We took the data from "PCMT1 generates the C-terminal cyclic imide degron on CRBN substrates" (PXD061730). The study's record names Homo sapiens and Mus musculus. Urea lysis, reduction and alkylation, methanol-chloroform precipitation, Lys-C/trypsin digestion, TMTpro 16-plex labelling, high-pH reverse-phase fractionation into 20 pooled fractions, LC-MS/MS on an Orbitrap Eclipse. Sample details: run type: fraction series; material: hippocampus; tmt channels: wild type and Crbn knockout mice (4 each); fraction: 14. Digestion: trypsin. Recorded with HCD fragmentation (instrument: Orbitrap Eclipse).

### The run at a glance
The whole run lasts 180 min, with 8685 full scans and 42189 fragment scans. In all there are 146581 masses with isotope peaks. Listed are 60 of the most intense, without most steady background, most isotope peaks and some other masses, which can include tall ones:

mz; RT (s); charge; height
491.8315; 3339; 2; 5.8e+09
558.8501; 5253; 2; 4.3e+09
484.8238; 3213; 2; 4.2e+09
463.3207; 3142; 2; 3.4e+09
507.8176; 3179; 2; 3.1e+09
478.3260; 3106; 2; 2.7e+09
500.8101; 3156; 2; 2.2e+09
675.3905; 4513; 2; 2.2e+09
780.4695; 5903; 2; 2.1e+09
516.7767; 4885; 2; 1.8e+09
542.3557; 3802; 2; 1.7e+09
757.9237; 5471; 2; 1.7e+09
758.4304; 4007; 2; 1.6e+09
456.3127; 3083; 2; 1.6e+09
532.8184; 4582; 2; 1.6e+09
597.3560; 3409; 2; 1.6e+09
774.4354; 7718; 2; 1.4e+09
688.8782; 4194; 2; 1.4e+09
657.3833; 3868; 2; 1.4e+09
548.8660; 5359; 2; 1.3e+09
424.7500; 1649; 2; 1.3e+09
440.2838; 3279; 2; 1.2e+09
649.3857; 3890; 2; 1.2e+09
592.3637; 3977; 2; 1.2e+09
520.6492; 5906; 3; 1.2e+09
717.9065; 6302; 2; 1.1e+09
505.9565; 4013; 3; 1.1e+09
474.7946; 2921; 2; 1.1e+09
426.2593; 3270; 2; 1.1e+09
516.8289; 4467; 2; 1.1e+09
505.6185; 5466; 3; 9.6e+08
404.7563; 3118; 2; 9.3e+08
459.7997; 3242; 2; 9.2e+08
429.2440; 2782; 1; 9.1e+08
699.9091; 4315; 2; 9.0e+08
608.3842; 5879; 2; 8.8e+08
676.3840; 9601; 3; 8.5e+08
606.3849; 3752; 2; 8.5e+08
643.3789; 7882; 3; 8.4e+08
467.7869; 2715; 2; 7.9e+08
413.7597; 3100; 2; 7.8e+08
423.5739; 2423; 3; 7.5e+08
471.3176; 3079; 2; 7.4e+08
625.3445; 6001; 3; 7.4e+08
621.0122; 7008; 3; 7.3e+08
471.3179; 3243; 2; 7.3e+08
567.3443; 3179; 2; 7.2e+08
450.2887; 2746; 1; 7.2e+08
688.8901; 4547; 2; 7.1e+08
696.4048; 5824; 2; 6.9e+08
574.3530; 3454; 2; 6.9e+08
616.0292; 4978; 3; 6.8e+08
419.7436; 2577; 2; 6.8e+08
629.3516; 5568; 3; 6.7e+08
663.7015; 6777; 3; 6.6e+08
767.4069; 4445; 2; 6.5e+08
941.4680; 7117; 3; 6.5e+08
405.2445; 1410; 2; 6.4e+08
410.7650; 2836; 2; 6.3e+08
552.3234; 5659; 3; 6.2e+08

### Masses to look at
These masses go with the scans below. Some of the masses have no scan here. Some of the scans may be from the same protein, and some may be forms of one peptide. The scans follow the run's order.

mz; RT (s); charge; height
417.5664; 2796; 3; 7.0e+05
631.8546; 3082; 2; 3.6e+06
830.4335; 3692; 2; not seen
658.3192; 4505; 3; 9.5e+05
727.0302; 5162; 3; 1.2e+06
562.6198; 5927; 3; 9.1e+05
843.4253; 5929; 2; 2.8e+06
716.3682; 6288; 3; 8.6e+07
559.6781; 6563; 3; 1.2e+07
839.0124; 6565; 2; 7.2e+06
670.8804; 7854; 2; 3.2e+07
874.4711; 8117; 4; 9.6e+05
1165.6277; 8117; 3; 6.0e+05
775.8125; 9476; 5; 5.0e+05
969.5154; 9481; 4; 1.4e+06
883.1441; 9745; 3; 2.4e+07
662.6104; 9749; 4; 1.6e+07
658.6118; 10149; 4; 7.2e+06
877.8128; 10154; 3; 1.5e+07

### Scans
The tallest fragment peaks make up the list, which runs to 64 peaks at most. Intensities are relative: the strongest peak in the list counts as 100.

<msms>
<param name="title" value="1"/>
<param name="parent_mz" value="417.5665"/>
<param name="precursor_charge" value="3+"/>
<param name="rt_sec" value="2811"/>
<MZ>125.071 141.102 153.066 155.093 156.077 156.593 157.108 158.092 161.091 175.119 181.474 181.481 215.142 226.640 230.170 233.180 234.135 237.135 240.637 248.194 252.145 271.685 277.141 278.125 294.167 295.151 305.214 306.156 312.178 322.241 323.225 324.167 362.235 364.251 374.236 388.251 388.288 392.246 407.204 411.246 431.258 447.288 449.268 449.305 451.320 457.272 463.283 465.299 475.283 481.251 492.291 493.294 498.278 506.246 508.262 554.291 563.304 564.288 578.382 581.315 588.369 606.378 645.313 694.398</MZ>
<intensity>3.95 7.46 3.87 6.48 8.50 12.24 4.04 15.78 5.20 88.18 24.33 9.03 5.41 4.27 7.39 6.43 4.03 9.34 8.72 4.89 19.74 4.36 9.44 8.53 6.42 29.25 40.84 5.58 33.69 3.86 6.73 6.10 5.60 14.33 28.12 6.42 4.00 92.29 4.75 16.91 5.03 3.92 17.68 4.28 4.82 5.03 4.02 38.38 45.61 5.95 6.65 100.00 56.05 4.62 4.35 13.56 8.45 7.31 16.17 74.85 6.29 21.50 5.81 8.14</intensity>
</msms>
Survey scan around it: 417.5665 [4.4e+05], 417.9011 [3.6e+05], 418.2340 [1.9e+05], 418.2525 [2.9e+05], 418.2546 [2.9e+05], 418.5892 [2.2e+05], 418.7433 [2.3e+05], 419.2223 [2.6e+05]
Ions assigned: 175.119 is y1 +R; 312.178 is y2 +H; 156.593 is y2^2; 411.246 is y3 +V; 498.278 is y4 +S; 645.313 is y5 +M[Oxidation]; 392.246 is b1 +[TMTpro]-S; 493.294 is b2 +T; 606.378 is b3 +I; 157.108 is y1-18; 158.092 is y1-17; 294.167 is y2-18; 295.151 is y2-17; 481.251 is y4-17; 240.637 is y4-18^2; 581.315 is y5-64; 694.398 is y6-64; 475.283 is b2-18; 588.369 is b3-18; 364.251 is a1; 465.299 is a2; 578.382 is a3; 237.135 is internal VH; 306.156 is internal SVH-18; 324.167 is internal SVH; 305.214 is tag ion
Putative peptide: [TMTpro]-STIM[Oxidation]SVHR
Reliability: 99%
Source protein: ATP synthase peripheral stalk subunit OSCP, mitochondrial (Atp5po, Q9DB20)

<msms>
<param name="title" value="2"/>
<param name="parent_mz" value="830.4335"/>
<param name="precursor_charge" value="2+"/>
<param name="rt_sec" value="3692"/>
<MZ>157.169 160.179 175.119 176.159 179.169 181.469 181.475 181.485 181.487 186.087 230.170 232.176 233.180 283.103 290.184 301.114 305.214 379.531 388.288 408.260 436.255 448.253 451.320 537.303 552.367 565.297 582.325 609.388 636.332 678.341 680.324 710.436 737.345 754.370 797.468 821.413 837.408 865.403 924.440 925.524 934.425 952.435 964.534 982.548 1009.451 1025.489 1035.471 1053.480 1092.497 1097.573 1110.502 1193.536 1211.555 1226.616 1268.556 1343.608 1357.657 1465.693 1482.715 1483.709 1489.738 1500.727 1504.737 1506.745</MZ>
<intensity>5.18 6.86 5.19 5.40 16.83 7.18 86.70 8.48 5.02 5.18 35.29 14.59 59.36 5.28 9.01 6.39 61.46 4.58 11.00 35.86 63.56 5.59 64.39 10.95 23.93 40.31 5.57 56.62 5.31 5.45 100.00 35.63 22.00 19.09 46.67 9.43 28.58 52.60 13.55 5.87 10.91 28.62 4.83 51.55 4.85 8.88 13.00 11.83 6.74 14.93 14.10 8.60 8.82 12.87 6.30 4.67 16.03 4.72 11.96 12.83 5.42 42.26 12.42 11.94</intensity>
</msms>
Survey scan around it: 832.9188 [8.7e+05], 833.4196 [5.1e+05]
Ions assigned: no assignments
Putative peptide: unknown

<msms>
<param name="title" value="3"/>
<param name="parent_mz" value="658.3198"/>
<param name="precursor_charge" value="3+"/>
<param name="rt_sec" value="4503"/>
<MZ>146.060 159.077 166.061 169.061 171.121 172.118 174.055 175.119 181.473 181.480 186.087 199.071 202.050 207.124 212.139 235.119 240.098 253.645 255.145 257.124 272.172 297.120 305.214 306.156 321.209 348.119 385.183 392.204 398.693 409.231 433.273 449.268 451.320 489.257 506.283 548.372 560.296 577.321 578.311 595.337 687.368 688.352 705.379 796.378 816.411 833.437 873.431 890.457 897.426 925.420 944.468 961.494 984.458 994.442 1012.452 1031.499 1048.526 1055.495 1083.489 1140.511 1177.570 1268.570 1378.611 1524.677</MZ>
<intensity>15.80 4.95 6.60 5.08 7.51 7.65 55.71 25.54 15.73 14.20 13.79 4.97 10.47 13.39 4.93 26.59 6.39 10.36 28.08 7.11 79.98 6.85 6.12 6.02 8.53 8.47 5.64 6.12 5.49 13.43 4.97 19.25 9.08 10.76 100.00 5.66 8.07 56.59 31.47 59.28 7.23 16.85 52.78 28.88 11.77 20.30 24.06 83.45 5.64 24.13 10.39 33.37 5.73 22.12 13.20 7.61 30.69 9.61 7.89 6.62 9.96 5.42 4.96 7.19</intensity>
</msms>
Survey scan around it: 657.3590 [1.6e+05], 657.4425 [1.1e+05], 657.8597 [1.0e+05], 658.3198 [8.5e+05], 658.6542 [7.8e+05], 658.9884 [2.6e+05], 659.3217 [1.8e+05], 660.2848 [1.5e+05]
Ions assigned: no assignments
Putative peptide: none found

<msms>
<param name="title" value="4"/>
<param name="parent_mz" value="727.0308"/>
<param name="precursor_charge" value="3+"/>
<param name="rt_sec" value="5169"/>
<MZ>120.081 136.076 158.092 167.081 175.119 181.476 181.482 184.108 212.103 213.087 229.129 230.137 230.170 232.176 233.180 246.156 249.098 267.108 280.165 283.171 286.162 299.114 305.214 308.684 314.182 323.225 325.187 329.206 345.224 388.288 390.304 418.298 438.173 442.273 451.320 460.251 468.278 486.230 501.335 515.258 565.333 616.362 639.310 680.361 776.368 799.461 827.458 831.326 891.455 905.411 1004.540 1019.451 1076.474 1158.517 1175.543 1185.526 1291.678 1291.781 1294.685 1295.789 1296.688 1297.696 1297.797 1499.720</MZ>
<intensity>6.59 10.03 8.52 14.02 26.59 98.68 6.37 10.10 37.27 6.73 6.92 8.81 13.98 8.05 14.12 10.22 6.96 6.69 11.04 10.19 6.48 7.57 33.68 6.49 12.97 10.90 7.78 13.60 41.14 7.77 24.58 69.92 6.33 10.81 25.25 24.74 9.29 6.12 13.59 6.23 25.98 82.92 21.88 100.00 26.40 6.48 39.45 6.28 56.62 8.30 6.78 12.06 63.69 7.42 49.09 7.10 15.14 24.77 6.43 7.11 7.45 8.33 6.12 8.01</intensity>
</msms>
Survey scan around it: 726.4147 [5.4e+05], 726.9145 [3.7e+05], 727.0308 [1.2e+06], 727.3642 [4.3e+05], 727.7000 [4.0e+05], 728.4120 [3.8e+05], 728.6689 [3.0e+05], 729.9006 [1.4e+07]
Ions assigned: 175.119 is y1 +R; 246.156 is y2 +A; 345.224 is y3 +V; 460.251 is y4 +D; 776.368 is y6 +H[Oxidation]Y; 905.411 is y7 +E; 1019.451 is y8 +N; 1076.474 is y9 +G; 1175.543 is y10 +V; 1499.720 is y13 +PNI; 418.298 is b1 +[TMTpro]-I; 565.333 is b2 +M[Oxidation]; 680.361 is b3 +D; 891.455 is b5 +PN; 1004.540 is b6 +I; 158.092 is y1-17; 229.129 is y2-17; 1158.517 is y10-17; 501.335 is b2-64; 616.362 is b3-64; 827.458 is b5-64; 390.304 is a1; 184.108 is internal PN-28; 212.103 is internal PN; 213.087 is internal DP; 325.187 is internal PNI; 136.076 is Y immonium; 305.214 is tag ion
Putative peptide: [TMTpro]-IM[Oxidation]DPNIVGNEH[Oxidation]YDVAR
Reliability: 30%
Source protein: ATP synthase F(1) complex catalytic subunit beta, mitochondrial (Atp5f1b, P56480), if the peptide is right

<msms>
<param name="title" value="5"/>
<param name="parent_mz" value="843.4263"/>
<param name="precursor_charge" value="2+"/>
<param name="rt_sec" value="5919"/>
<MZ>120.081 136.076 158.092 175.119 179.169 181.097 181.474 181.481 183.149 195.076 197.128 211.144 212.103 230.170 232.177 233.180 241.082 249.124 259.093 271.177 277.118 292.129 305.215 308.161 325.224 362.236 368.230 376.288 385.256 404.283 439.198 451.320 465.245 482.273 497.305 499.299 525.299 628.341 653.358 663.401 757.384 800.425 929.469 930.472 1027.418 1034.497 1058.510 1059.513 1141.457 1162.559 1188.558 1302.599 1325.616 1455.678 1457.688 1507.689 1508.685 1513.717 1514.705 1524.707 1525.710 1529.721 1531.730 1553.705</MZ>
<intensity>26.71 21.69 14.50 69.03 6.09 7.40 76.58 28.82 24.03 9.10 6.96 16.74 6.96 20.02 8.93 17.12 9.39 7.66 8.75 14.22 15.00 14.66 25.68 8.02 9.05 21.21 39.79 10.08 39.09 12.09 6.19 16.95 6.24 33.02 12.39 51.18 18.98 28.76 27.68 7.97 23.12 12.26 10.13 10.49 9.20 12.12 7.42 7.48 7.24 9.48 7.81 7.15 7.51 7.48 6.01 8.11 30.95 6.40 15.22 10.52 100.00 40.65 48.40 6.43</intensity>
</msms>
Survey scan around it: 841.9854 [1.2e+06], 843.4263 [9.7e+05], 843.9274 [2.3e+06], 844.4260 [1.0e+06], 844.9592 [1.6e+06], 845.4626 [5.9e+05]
Ions assigned: 175.119 is y1 +R; 385.256 is y3 +PL; 499.299 is y4 +N; 628.341 is y5 +E; 757.384 is y6 +E; 362.236 is b1 +[TMTpro]-G; 525.299 is b2 +Y; 653.358 is b3 +Q; 800.425 is b4 +F; 929.469 is b5 +E; 1058.510 is b6 +E; 158.092 is y1-17; 271.177 is y2-17; 368.230 is y3-17; 482.273 is y4-17; 497.305 is a2; 439.198 is internal YQF; 120.081 is F immonium; 136.076 is Y immonium; 305.215 is tag ion; 930.472 is b5 13C; 1059.513 is b6 13C
Putative peptide: [TMTpro]-GYQFEEENPLR
Reliability: 99%
Source protein: Peroxisomal targeting signal 1 receptor (Pex5, O09012)

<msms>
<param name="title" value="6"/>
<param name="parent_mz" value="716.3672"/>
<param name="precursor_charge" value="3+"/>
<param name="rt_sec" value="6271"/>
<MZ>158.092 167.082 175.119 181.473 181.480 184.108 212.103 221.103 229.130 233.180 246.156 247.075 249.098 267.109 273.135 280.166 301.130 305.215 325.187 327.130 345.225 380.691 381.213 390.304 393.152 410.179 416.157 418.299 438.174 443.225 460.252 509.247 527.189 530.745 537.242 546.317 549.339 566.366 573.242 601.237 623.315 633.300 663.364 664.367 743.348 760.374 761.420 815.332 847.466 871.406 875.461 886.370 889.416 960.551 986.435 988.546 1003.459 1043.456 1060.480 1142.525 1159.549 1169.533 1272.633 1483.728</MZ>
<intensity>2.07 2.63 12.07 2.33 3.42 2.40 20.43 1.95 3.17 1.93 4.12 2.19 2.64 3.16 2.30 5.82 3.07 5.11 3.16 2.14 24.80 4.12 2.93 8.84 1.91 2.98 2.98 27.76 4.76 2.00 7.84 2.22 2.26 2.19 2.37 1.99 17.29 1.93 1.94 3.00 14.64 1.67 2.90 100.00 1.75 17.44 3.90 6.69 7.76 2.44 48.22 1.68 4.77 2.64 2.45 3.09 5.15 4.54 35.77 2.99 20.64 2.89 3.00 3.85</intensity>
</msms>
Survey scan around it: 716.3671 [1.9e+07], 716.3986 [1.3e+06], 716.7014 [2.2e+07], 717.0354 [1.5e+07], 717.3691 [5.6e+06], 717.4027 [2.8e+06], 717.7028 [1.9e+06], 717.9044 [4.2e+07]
Ions assigned: 175.119 is y1 +R; 246.156 is y2 +A; 345.225 is y3 +V; 460.252 is y4 +D; 623.315 is y5 +Y; 760.374 is y6 +H; 380.691 is y6^2; 889.416 is y7 +E; 1003.459 is y8 +N; 1060.480 is y9 +G; 530.745 is y9^2; 1159.549 is y10 +V; 1272.633 is y11 +I; 1483.728 is y13 +PN; 418.299 is b1 +[TMTpro]-I; 549.339 is b2 +M; 664.367 is b3 +D; 761.420 is b4 +P; 875.461 is b5 +N; 988.546 is b6 +I; 158.092 is y1-17; 229.130 is y2-17; 443.225 is y4-17; 743.348 is y6-17; 871.406 is y7-18; 986.435 is y8-17; 1043.456 is y9-17; 1142.525 is y10-17; 390.304 is a1; 847.466 is a5; 960.551 is a6; 184.108 is internal PN-28; 212.103 is internal PN; 247.075 is internal MD; 249.098 is internal EH-18; 267.109 is internal EH; 273.135 is internal HY-28; 301.130 is internal HY; 325.187 is internal PNI; 327.130 is internal DPN; 416.157 is internal HYD; 438.174 is internal GNEH; 305.215 is tag ion
Putative peptide: [TMTpro]-IMDPNIVGNEHYDVAR
Reliability: 99%
Source protein: ATP synthase F(1) complex catalytic subunit beta, mitochondrial (Atp5f1b, P56480)

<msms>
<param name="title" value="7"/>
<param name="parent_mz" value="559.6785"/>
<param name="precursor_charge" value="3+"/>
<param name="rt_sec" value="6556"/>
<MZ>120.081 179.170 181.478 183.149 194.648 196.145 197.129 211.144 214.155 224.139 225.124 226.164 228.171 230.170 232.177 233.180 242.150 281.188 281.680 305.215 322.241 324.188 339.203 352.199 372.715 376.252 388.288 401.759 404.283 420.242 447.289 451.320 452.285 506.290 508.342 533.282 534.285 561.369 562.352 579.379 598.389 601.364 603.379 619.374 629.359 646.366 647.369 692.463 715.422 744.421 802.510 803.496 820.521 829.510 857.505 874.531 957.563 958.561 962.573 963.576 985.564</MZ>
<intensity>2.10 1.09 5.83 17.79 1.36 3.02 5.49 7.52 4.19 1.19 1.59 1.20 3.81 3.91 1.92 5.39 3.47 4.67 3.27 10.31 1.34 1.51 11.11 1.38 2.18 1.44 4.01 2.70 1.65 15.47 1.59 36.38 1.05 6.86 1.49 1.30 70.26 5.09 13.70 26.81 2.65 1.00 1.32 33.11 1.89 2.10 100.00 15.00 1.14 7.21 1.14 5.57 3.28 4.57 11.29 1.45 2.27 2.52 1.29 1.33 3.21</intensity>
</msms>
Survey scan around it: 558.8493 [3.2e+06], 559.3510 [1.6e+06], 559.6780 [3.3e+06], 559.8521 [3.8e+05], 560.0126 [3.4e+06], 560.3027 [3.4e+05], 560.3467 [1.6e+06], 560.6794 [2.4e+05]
Ions assigned: 451.320 is y1 +K[TMTpro]; 226.164 is y1^2; 579.379 is y2 +Q; 692.463 is y3 +I; 820.521 is y4 +Q; 420.242 is b1 +[TMTpro]-D; 534.285 is b2 +N; 647.369 is b3 +L; 744.421 is b4 +P; 857.505 is b5 +I; 985.564 is b6 +Q; 561.369 is y2-18; 562.352 is y2-17; 281.680 is y2-17^2; 802.510 is y4-18; 803.496 is y4-17; 629.359 is b3-18; 506.290 is a2; 619.374 is a3; 829.510 is a5; 957.563 is a6; 183.149 is internal LP-28; 211.144 is internal LP; 214.155 is internal IQ-28; 242.150 is internal IQ; 339.203 is internal PIQ; 452.285 is internal LPIQ; 305.215 is tag ion; 958.561 is a6 13C
Putative peptide: [TMTpro]-DNLPIQIQK[TMTpro]
Reliability: 99%
Source protein: Spermatid perinuclear RNA-binding protein (Strbp, Q91WM1)

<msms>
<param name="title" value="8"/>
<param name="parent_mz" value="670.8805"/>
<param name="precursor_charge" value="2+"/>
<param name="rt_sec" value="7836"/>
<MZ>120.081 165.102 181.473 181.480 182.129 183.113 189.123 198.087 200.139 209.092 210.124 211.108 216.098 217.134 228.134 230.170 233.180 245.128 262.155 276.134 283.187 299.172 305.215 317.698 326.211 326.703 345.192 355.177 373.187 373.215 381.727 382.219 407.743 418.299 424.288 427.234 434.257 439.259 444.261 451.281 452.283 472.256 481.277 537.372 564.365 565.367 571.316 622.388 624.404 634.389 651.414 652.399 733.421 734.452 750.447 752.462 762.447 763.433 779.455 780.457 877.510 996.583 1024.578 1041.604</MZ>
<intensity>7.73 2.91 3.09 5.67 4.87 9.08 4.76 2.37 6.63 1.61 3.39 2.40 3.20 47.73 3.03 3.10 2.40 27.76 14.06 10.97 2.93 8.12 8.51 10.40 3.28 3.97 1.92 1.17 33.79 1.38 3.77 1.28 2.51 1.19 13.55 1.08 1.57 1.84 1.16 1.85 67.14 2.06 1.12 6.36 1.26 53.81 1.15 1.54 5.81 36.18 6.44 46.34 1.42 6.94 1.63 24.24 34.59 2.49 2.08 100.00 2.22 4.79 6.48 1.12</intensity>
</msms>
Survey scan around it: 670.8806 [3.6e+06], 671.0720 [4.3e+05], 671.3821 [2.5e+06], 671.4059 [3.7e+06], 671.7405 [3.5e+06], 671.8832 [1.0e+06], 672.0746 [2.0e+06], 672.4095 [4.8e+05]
Ions assigned: 189.123 is y2 +VA; 452.283 is b1 +[TMTpro]-F; 565.367 is b2 +L; 652.399 is b3 +S; 780.457 is b4 +Q; 877.510 is b5 +P; 1024.578 is b6 +F; 299.172 is y3-18; 634.389 is b3-18; 762.447 is b4-18; 763.433 is b4-17; 424.288 is a1; 537.372 is a2; 624.404 is a3; 752.462 is a4; 996.583 is a6; 198.087 is internal SQ-18; 200.139 is internal QV-28; 216.098 is internal SQ; 217.134 is internal PF-28; 228.134 is internal QV; 245.128 is internal PF; 276.134 is internal FQ; 373.187 is internal QPF; 472.256 is internal PFQV; 120.081 is F immonium; 305.215 is tag ion
Putative peptide: [TMTpro]-FLSQPFQVA
Reliability: 99%
Source protein: ATP synthase F(1) complex catalytic subunit beta, mitochondrial (Atp5f1b, P56480)

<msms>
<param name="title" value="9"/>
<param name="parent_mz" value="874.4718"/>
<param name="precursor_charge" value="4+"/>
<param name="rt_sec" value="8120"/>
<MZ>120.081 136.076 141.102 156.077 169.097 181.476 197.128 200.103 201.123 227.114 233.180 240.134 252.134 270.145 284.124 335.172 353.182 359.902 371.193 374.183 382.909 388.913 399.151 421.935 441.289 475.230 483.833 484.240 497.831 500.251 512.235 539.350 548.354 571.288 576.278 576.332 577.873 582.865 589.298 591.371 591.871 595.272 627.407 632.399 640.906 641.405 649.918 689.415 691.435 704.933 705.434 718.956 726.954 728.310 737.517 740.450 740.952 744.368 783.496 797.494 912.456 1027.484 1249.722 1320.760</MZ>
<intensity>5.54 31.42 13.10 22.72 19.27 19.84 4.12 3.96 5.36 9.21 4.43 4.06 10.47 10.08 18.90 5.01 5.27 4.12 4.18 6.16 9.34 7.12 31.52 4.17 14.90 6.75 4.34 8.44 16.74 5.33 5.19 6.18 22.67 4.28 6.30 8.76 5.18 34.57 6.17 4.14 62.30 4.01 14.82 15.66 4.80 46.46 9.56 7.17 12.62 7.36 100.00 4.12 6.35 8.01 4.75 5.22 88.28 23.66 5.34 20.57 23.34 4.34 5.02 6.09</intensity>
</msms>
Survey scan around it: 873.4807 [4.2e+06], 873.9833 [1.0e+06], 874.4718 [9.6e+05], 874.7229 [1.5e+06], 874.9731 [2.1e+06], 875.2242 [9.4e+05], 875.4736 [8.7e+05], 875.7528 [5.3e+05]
Ions assigned: 156.077 is y1 +H; 227.114 is y2 +A; 374.183 is y3 +F; 475.230 is y4 +T; 576.278 is y5 +T; 744.368 is y7 +PA; 912.456 is y9 +PA; 1027.484 is y10 +D; 737.517 is b1 +[TMTpro]-K[TMTpro]; 441.289 is b3^2 +GS; 497.831 is b4^2 +I; 548.354 is b5^2 +T; 591.871 is b6^2 +S; 641.405 is b7^2 +V; 705.434 is b8^2 +Q; 740.952 is b9^2 +A; 797.494 is b10^2 +I; 539.350 is b5-18^2; 582.865 is b6-18^2; 632.399 is b7-18^2; 141.102 is internal PA-28; 169.097 is internal PA; 197.128 is internal VP; 200.103 is internal QA; 201.123 is internal SI; 240.134 is internal APA; 252.134 is internal PAT-18; 270.145 is internal PAT; 284.124 is internal PAD; 371.193 is internal PATT; 399.151 is internal PADD; 512.235 is internal PADDL; 589.298 is internal PATTFA; 120.081 is F immonium; 136.076 is Y immonium
Putative peptide: [TMTpro]-K[TMTpro]GSITSVQAIYVPADDLTDPAPATTFAH
Reliability: 99%
Source protein: ATP synthase F(1) complex catalytic subunit beta, mitochondrial (Atp5f1b, P56480)

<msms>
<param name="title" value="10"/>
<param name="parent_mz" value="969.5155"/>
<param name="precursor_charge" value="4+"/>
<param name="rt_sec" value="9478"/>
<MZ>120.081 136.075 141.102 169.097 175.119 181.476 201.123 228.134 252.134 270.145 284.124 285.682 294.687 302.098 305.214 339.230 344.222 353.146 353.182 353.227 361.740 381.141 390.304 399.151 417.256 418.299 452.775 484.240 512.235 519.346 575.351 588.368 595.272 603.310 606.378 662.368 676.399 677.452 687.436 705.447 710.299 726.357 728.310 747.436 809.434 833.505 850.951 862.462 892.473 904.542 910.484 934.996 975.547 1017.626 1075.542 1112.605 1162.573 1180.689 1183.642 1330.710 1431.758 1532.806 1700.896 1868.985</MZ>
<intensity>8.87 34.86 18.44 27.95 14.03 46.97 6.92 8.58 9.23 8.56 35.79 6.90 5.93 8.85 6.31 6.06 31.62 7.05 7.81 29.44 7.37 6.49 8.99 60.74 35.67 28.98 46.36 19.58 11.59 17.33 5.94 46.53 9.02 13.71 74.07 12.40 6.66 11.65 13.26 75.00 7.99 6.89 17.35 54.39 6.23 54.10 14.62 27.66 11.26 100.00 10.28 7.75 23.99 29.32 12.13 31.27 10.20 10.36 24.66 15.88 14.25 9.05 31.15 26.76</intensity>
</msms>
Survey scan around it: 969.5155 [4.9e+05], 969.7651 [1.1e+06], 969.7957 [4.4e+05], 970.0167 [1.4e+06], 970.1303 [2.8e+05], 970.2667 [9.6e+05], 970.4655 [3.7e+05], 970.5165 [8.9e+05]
Ions assigned: 175.119 is y1 +R; 575.351 is y5; 676.399 is y6 +T; 747.436 is y7 +A; 862.462 is y8 +D; 975.547 is y9 +L; 1112.605 is y10 +H; 1183.642 is y11 +A; 1330.710 is y12 +F; 1431.758 is y13 +T; 1532.806 is y14 +T; 1700.896 is y16 +PA; 850.951 is y16^2; 1868.985 is y18 +PA; 934.996 is y18^2; 418.299 is b1 +[TMTpro]-I; 519.346 is b2 +T; 606.378 is b3 +S; 705.447 is b4 +V; 833.505 is b5 +Q; 904.542 is b6 +A; 1017.626 is b7 +I; 1180.689 is b8 +Y; 588.368 is b3-18; 687.436 is b4-18; 390.304 is a1; 677.452 is a4; 141.102 is internal PA-28; 169.097 is internal PA; 201.123 is internal TV; 228.134 is internal VQ; 252.134 is internal PAT-18; 270.145 is internal PAT; 284.124 is internal PAD; 302.098 is internal ADD; 399.151 is internal PADD; 512.235 is internal PADDL; 120.081 is F immonium; 136.075 is Y immonium; 305.214 is tag ion
Putative peptide: [TMTpro]-ITSVQAIYVPADDLTDPAPATTFAHLDATTVLSR
Reliability: 99%
Source protein: ATP synthase F(1) complex catalytic subunit beta, mitochondrial (Atp5f1b, P56480)

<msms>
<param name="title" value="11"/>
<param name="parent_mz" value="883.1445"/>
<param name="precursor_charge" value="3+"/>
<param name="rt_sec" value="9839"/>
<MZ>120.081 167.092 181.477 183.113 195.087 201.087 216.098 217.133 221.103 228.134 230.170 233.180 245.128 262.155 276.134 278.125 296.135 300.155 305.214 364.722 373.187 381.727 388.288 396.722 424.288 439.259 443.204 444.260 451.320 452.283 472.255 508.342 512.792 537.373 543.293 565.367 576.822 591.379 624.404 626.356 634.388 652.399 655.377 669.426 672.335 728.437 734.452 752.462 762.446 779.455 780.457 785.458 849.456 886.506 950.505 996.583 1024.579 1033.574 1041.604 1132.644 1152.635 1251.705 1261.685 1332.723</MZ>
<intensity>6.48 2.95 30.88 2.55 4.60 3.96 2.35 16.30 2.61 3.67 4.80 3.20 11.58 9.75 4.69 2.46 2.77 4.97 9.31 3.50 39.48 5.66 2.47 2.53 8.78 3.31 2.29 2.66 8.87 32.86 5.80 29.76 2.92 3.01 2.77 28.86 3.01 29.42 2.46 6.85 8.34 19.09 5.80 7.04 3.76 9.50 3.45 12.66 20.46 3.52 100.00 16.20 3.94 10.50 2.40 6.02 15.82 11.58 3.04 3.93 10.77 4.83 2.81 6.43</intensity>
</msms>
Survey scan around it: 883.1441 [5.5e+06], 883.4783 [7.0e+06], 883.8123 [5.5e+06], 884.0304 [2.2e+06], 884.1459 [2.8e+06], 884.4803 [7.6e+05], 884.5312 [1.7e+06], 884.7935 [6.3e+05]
Against scan 8, this peptide measures about 1306.67 Da heavier. Shared peaks include that scan's b1, b2, b3, b4 and b6.
Ions assigned: 451.320 is y1 +K[TMTpro]; 508.342 is y2 +G; 655.377 is y3 +M[Oxidation]; 396.722 is y4^2 +H; 849.456 is y5 +G; 950.505 is y6 +T; 452.283 is b1 +[TMTpro]-F; 565.367 is b2 +L; 652.399 is b3 +S; 780.457 is b4 +Q; 1024.579 is b6 +PF; 1152.635 is b7 +Q; 1251.705 is b8 +V; 591.379 is y3-64; 728.437 is y4-64; 364.722 is y4-64^2; 785.458 is y5-64; 886.506 is y6-64; 1033.574 is y7-64; 1132.644 is y8-64; 1261.685 is y9-64; 1332.723 is y10-64; 634.388 is b3-18; 762.446 is b4-18; 424.288 is a1; 537.373 is a2; 624.404 is a3; 752.462 is a4; 996.583 is a6; 167.092 is internal GH-28; 195.087 is internal GH; 201.087 is internal AE; 216.098 is internal SQ; 217.133 is internal PF-28; 228.134 is internal QV; 245.128 is internal PF; 276.134 is internal FQ; 278.125 is internal TGH-18; 296.135 is internal TGH; 300.155 is internal VAE; 373.187 is internal QPF; 443.204 is internal FTGH; 472.255 is internal PFQV; 543.293 is internal PFQVA; 672.335 is internal PFQVAE; 120.081 is F immonium; 305.214 is tag ion
Putative peptide: [TMTpro]-FLSQPFQVAEVFTGHM[Oxidation]GK[TMTpro]
Reliability: 99%
Source protein: ATP synthase F(1) complex catalytic subunit beta, mitochondrial (Atp5f1b, P56480)

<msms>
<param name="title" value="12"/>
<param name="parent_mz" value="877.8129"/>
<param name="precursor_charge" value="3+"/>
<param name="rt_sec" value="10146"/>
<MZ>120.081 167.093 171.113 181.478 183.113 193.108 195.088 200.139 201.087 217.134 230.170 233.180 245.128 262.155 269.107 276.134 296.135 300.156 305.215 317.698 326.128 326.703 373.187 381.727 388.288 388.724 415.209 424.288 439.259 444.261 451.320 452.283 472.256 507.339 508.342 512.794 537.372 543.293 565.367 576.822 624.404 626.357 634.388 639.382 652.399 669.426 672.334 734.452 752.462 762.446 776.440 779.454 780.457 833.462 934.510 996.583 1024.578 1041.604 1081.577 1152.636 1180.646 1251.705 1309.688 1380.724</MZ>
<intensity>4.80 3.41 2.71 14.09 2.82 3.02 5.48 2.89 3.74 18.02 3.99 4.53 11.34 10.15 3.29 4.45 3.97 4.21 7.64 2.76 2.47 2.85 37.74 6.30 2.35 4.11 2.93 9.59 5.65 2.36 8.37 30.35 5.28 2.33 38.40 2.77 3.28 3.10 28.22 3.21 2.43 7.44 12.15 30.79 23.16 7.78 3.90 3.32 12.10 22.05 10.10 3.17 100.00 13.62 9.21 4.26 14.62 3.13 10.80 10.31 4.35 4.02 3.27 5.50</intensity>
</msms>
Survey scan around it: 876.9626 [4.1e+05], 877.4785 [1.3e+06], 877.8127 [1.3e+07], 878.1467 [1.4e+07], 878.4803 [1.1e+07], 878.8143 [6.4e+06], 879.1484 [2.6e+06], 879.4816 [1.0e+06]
Compared with scan 11, the neutral mass is about 15.99 Da lighter. Shared peaks include scan 11's b2, b3, b4, b6, b7, b8, y1 and y2. Moved by the same mass, divided by the ion's charge: scan 11's y3 to 639.382, y4^2 to 388.724, y5 to 833.462, y6 to 934.510.
Ions assigned: 451.320 is y1 +K[TMTpro]; 508.342 is y2 +G; 639.382 is y3 +M; 776.440 is y4 +H; 388.724 is y4^2; 833.462 is y5 +G; 934.510 is y6 +T; 1081.577 is y7 +F; 1180.646 is y8 +V; 1309.688 is y9 +E; 1380.724 is y10 +A; 452.283 is b1 +[TMTpro]-F; 565.367 is b2 +L; 652.399 is b3 +S; 780.457 is b4 +Q; 1024.578 is b6 +PF; 1152.636 is b7 +Q; 1251.705 is b8 +V; 634.388 is b3-18; 762.446 is b4-18; 424.288 is a1; 537.372 is a2; 624.404 is a3; 752.462 is a4; 996.583 is a6; 167.093 is internal GH-28; 171.113 is internal VA; 195.088 is internal GH; 201.087 is internal AE; 217.134 is internal PF-28; 245.128 is internal PF; 269.107 is internal HM; 276.134 is internal FQ; 296.135 is internal TGH; 300.156 is internal VAE; 326.128 is internal GHM; 373.187 is internal QPF; 472.256 is internal PFQV; 543.293 is internal PFQVA; 672.334 is internal PFQVAE; 120.081 is F immonium; 305.215 is tag ion
Putative peptide: [TMTpro]-FLSQPFQVAEVFTGHMGK[TMTpro]
Reliability: 99%
Source protein: ATP synthase F(1) complex catalytic subunit beta, mitochondrial (Atp5f1b, P56480)

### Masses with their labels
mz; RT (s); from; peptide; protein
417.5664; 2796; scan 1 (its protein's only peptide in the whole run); [TMTpro]-STIM[Oxidation]SVHR; Atp5po (rests on one peptide)
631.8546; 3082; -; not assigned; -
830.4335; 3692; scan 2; not assigned; -
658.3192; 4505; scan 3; not assigned; -
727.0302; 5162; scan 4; [TMTpro]-IM[Oxidation]DPNIVGNEH[Oxidation]YDVAR (only a guess); Atp5f1b, if the peptide is right
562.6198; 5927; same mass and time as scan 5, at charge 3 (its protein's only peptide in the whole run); [TMTpro]-GYQFEEENPLR; Pex5 (rests on one peptide)
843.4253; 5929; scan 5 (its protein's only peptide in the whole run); [TMTpro]-GYQFEEENPLR; Pex5 (rests on one peptide)
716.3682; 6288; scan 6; [TMTpro]-IMDPNIVGNEHYDVAR; Atp5f1b
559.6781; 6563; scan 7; [TMTpro]-DNLPIQIQK[TMTpro]; Strbp
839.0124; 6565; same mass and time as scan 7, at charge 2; [TMTpro]-DNLPIQIQK[TMTpro]; Strbp
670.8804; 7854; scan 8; [TMTpro]-FLSQPFQVA; Atp5f1b
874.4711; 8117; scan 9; [TMTpro]-K[TMTpro]GSITSVQAIYVPADDLTDPAPATTFAH; Atp5f1b
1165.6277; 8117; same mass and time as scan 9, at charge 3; [TMTpro]-K[TMTpro]GSITSVQAIYVPADDLTDPAPATTFAH; Atp5f1b
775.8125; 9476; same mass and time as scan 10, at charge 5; [TMTpro]-ITSVQAIYVPADDLTDPAPATTFAHLDATTVLSR; Atp5f1b
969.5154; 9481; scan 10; [TMTpro]-ITSVQAIYVPADDLTDPAPATTFAHLDATTVLSR; Atp5f1b
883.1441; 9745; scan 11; [TMTpro]-FLSQPFQVAEVFTGHM[Oxidation]GK[TMTpro]; Atp5f1b
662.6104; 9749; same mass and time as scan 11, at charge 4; [TMTpro]-FLSQPFQVAEVFTGHM[Oxidation]GK[TMTpro]; Atp5f1b
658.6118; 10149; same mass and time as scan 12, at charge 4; [TMTpro]-FLSQPFQVAEVFTGHMGK[TMTpro]; Atp5f1b
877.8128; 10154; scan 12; [TMTpro]-FLSQPFQVAEVFTGHMGK[TMTpro]; Atp5f1b

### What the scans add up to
- Scans 6, 8, 9, 10, 11 and 12: 5 peptides of ATP synthase F(1) complex catalytic subunit beta, mitochondrial (Atp5f1b, P56480). These scans cover residues 351-387, 407-422 and 463-480 of its 529 residues. Scan 4 may belong here too.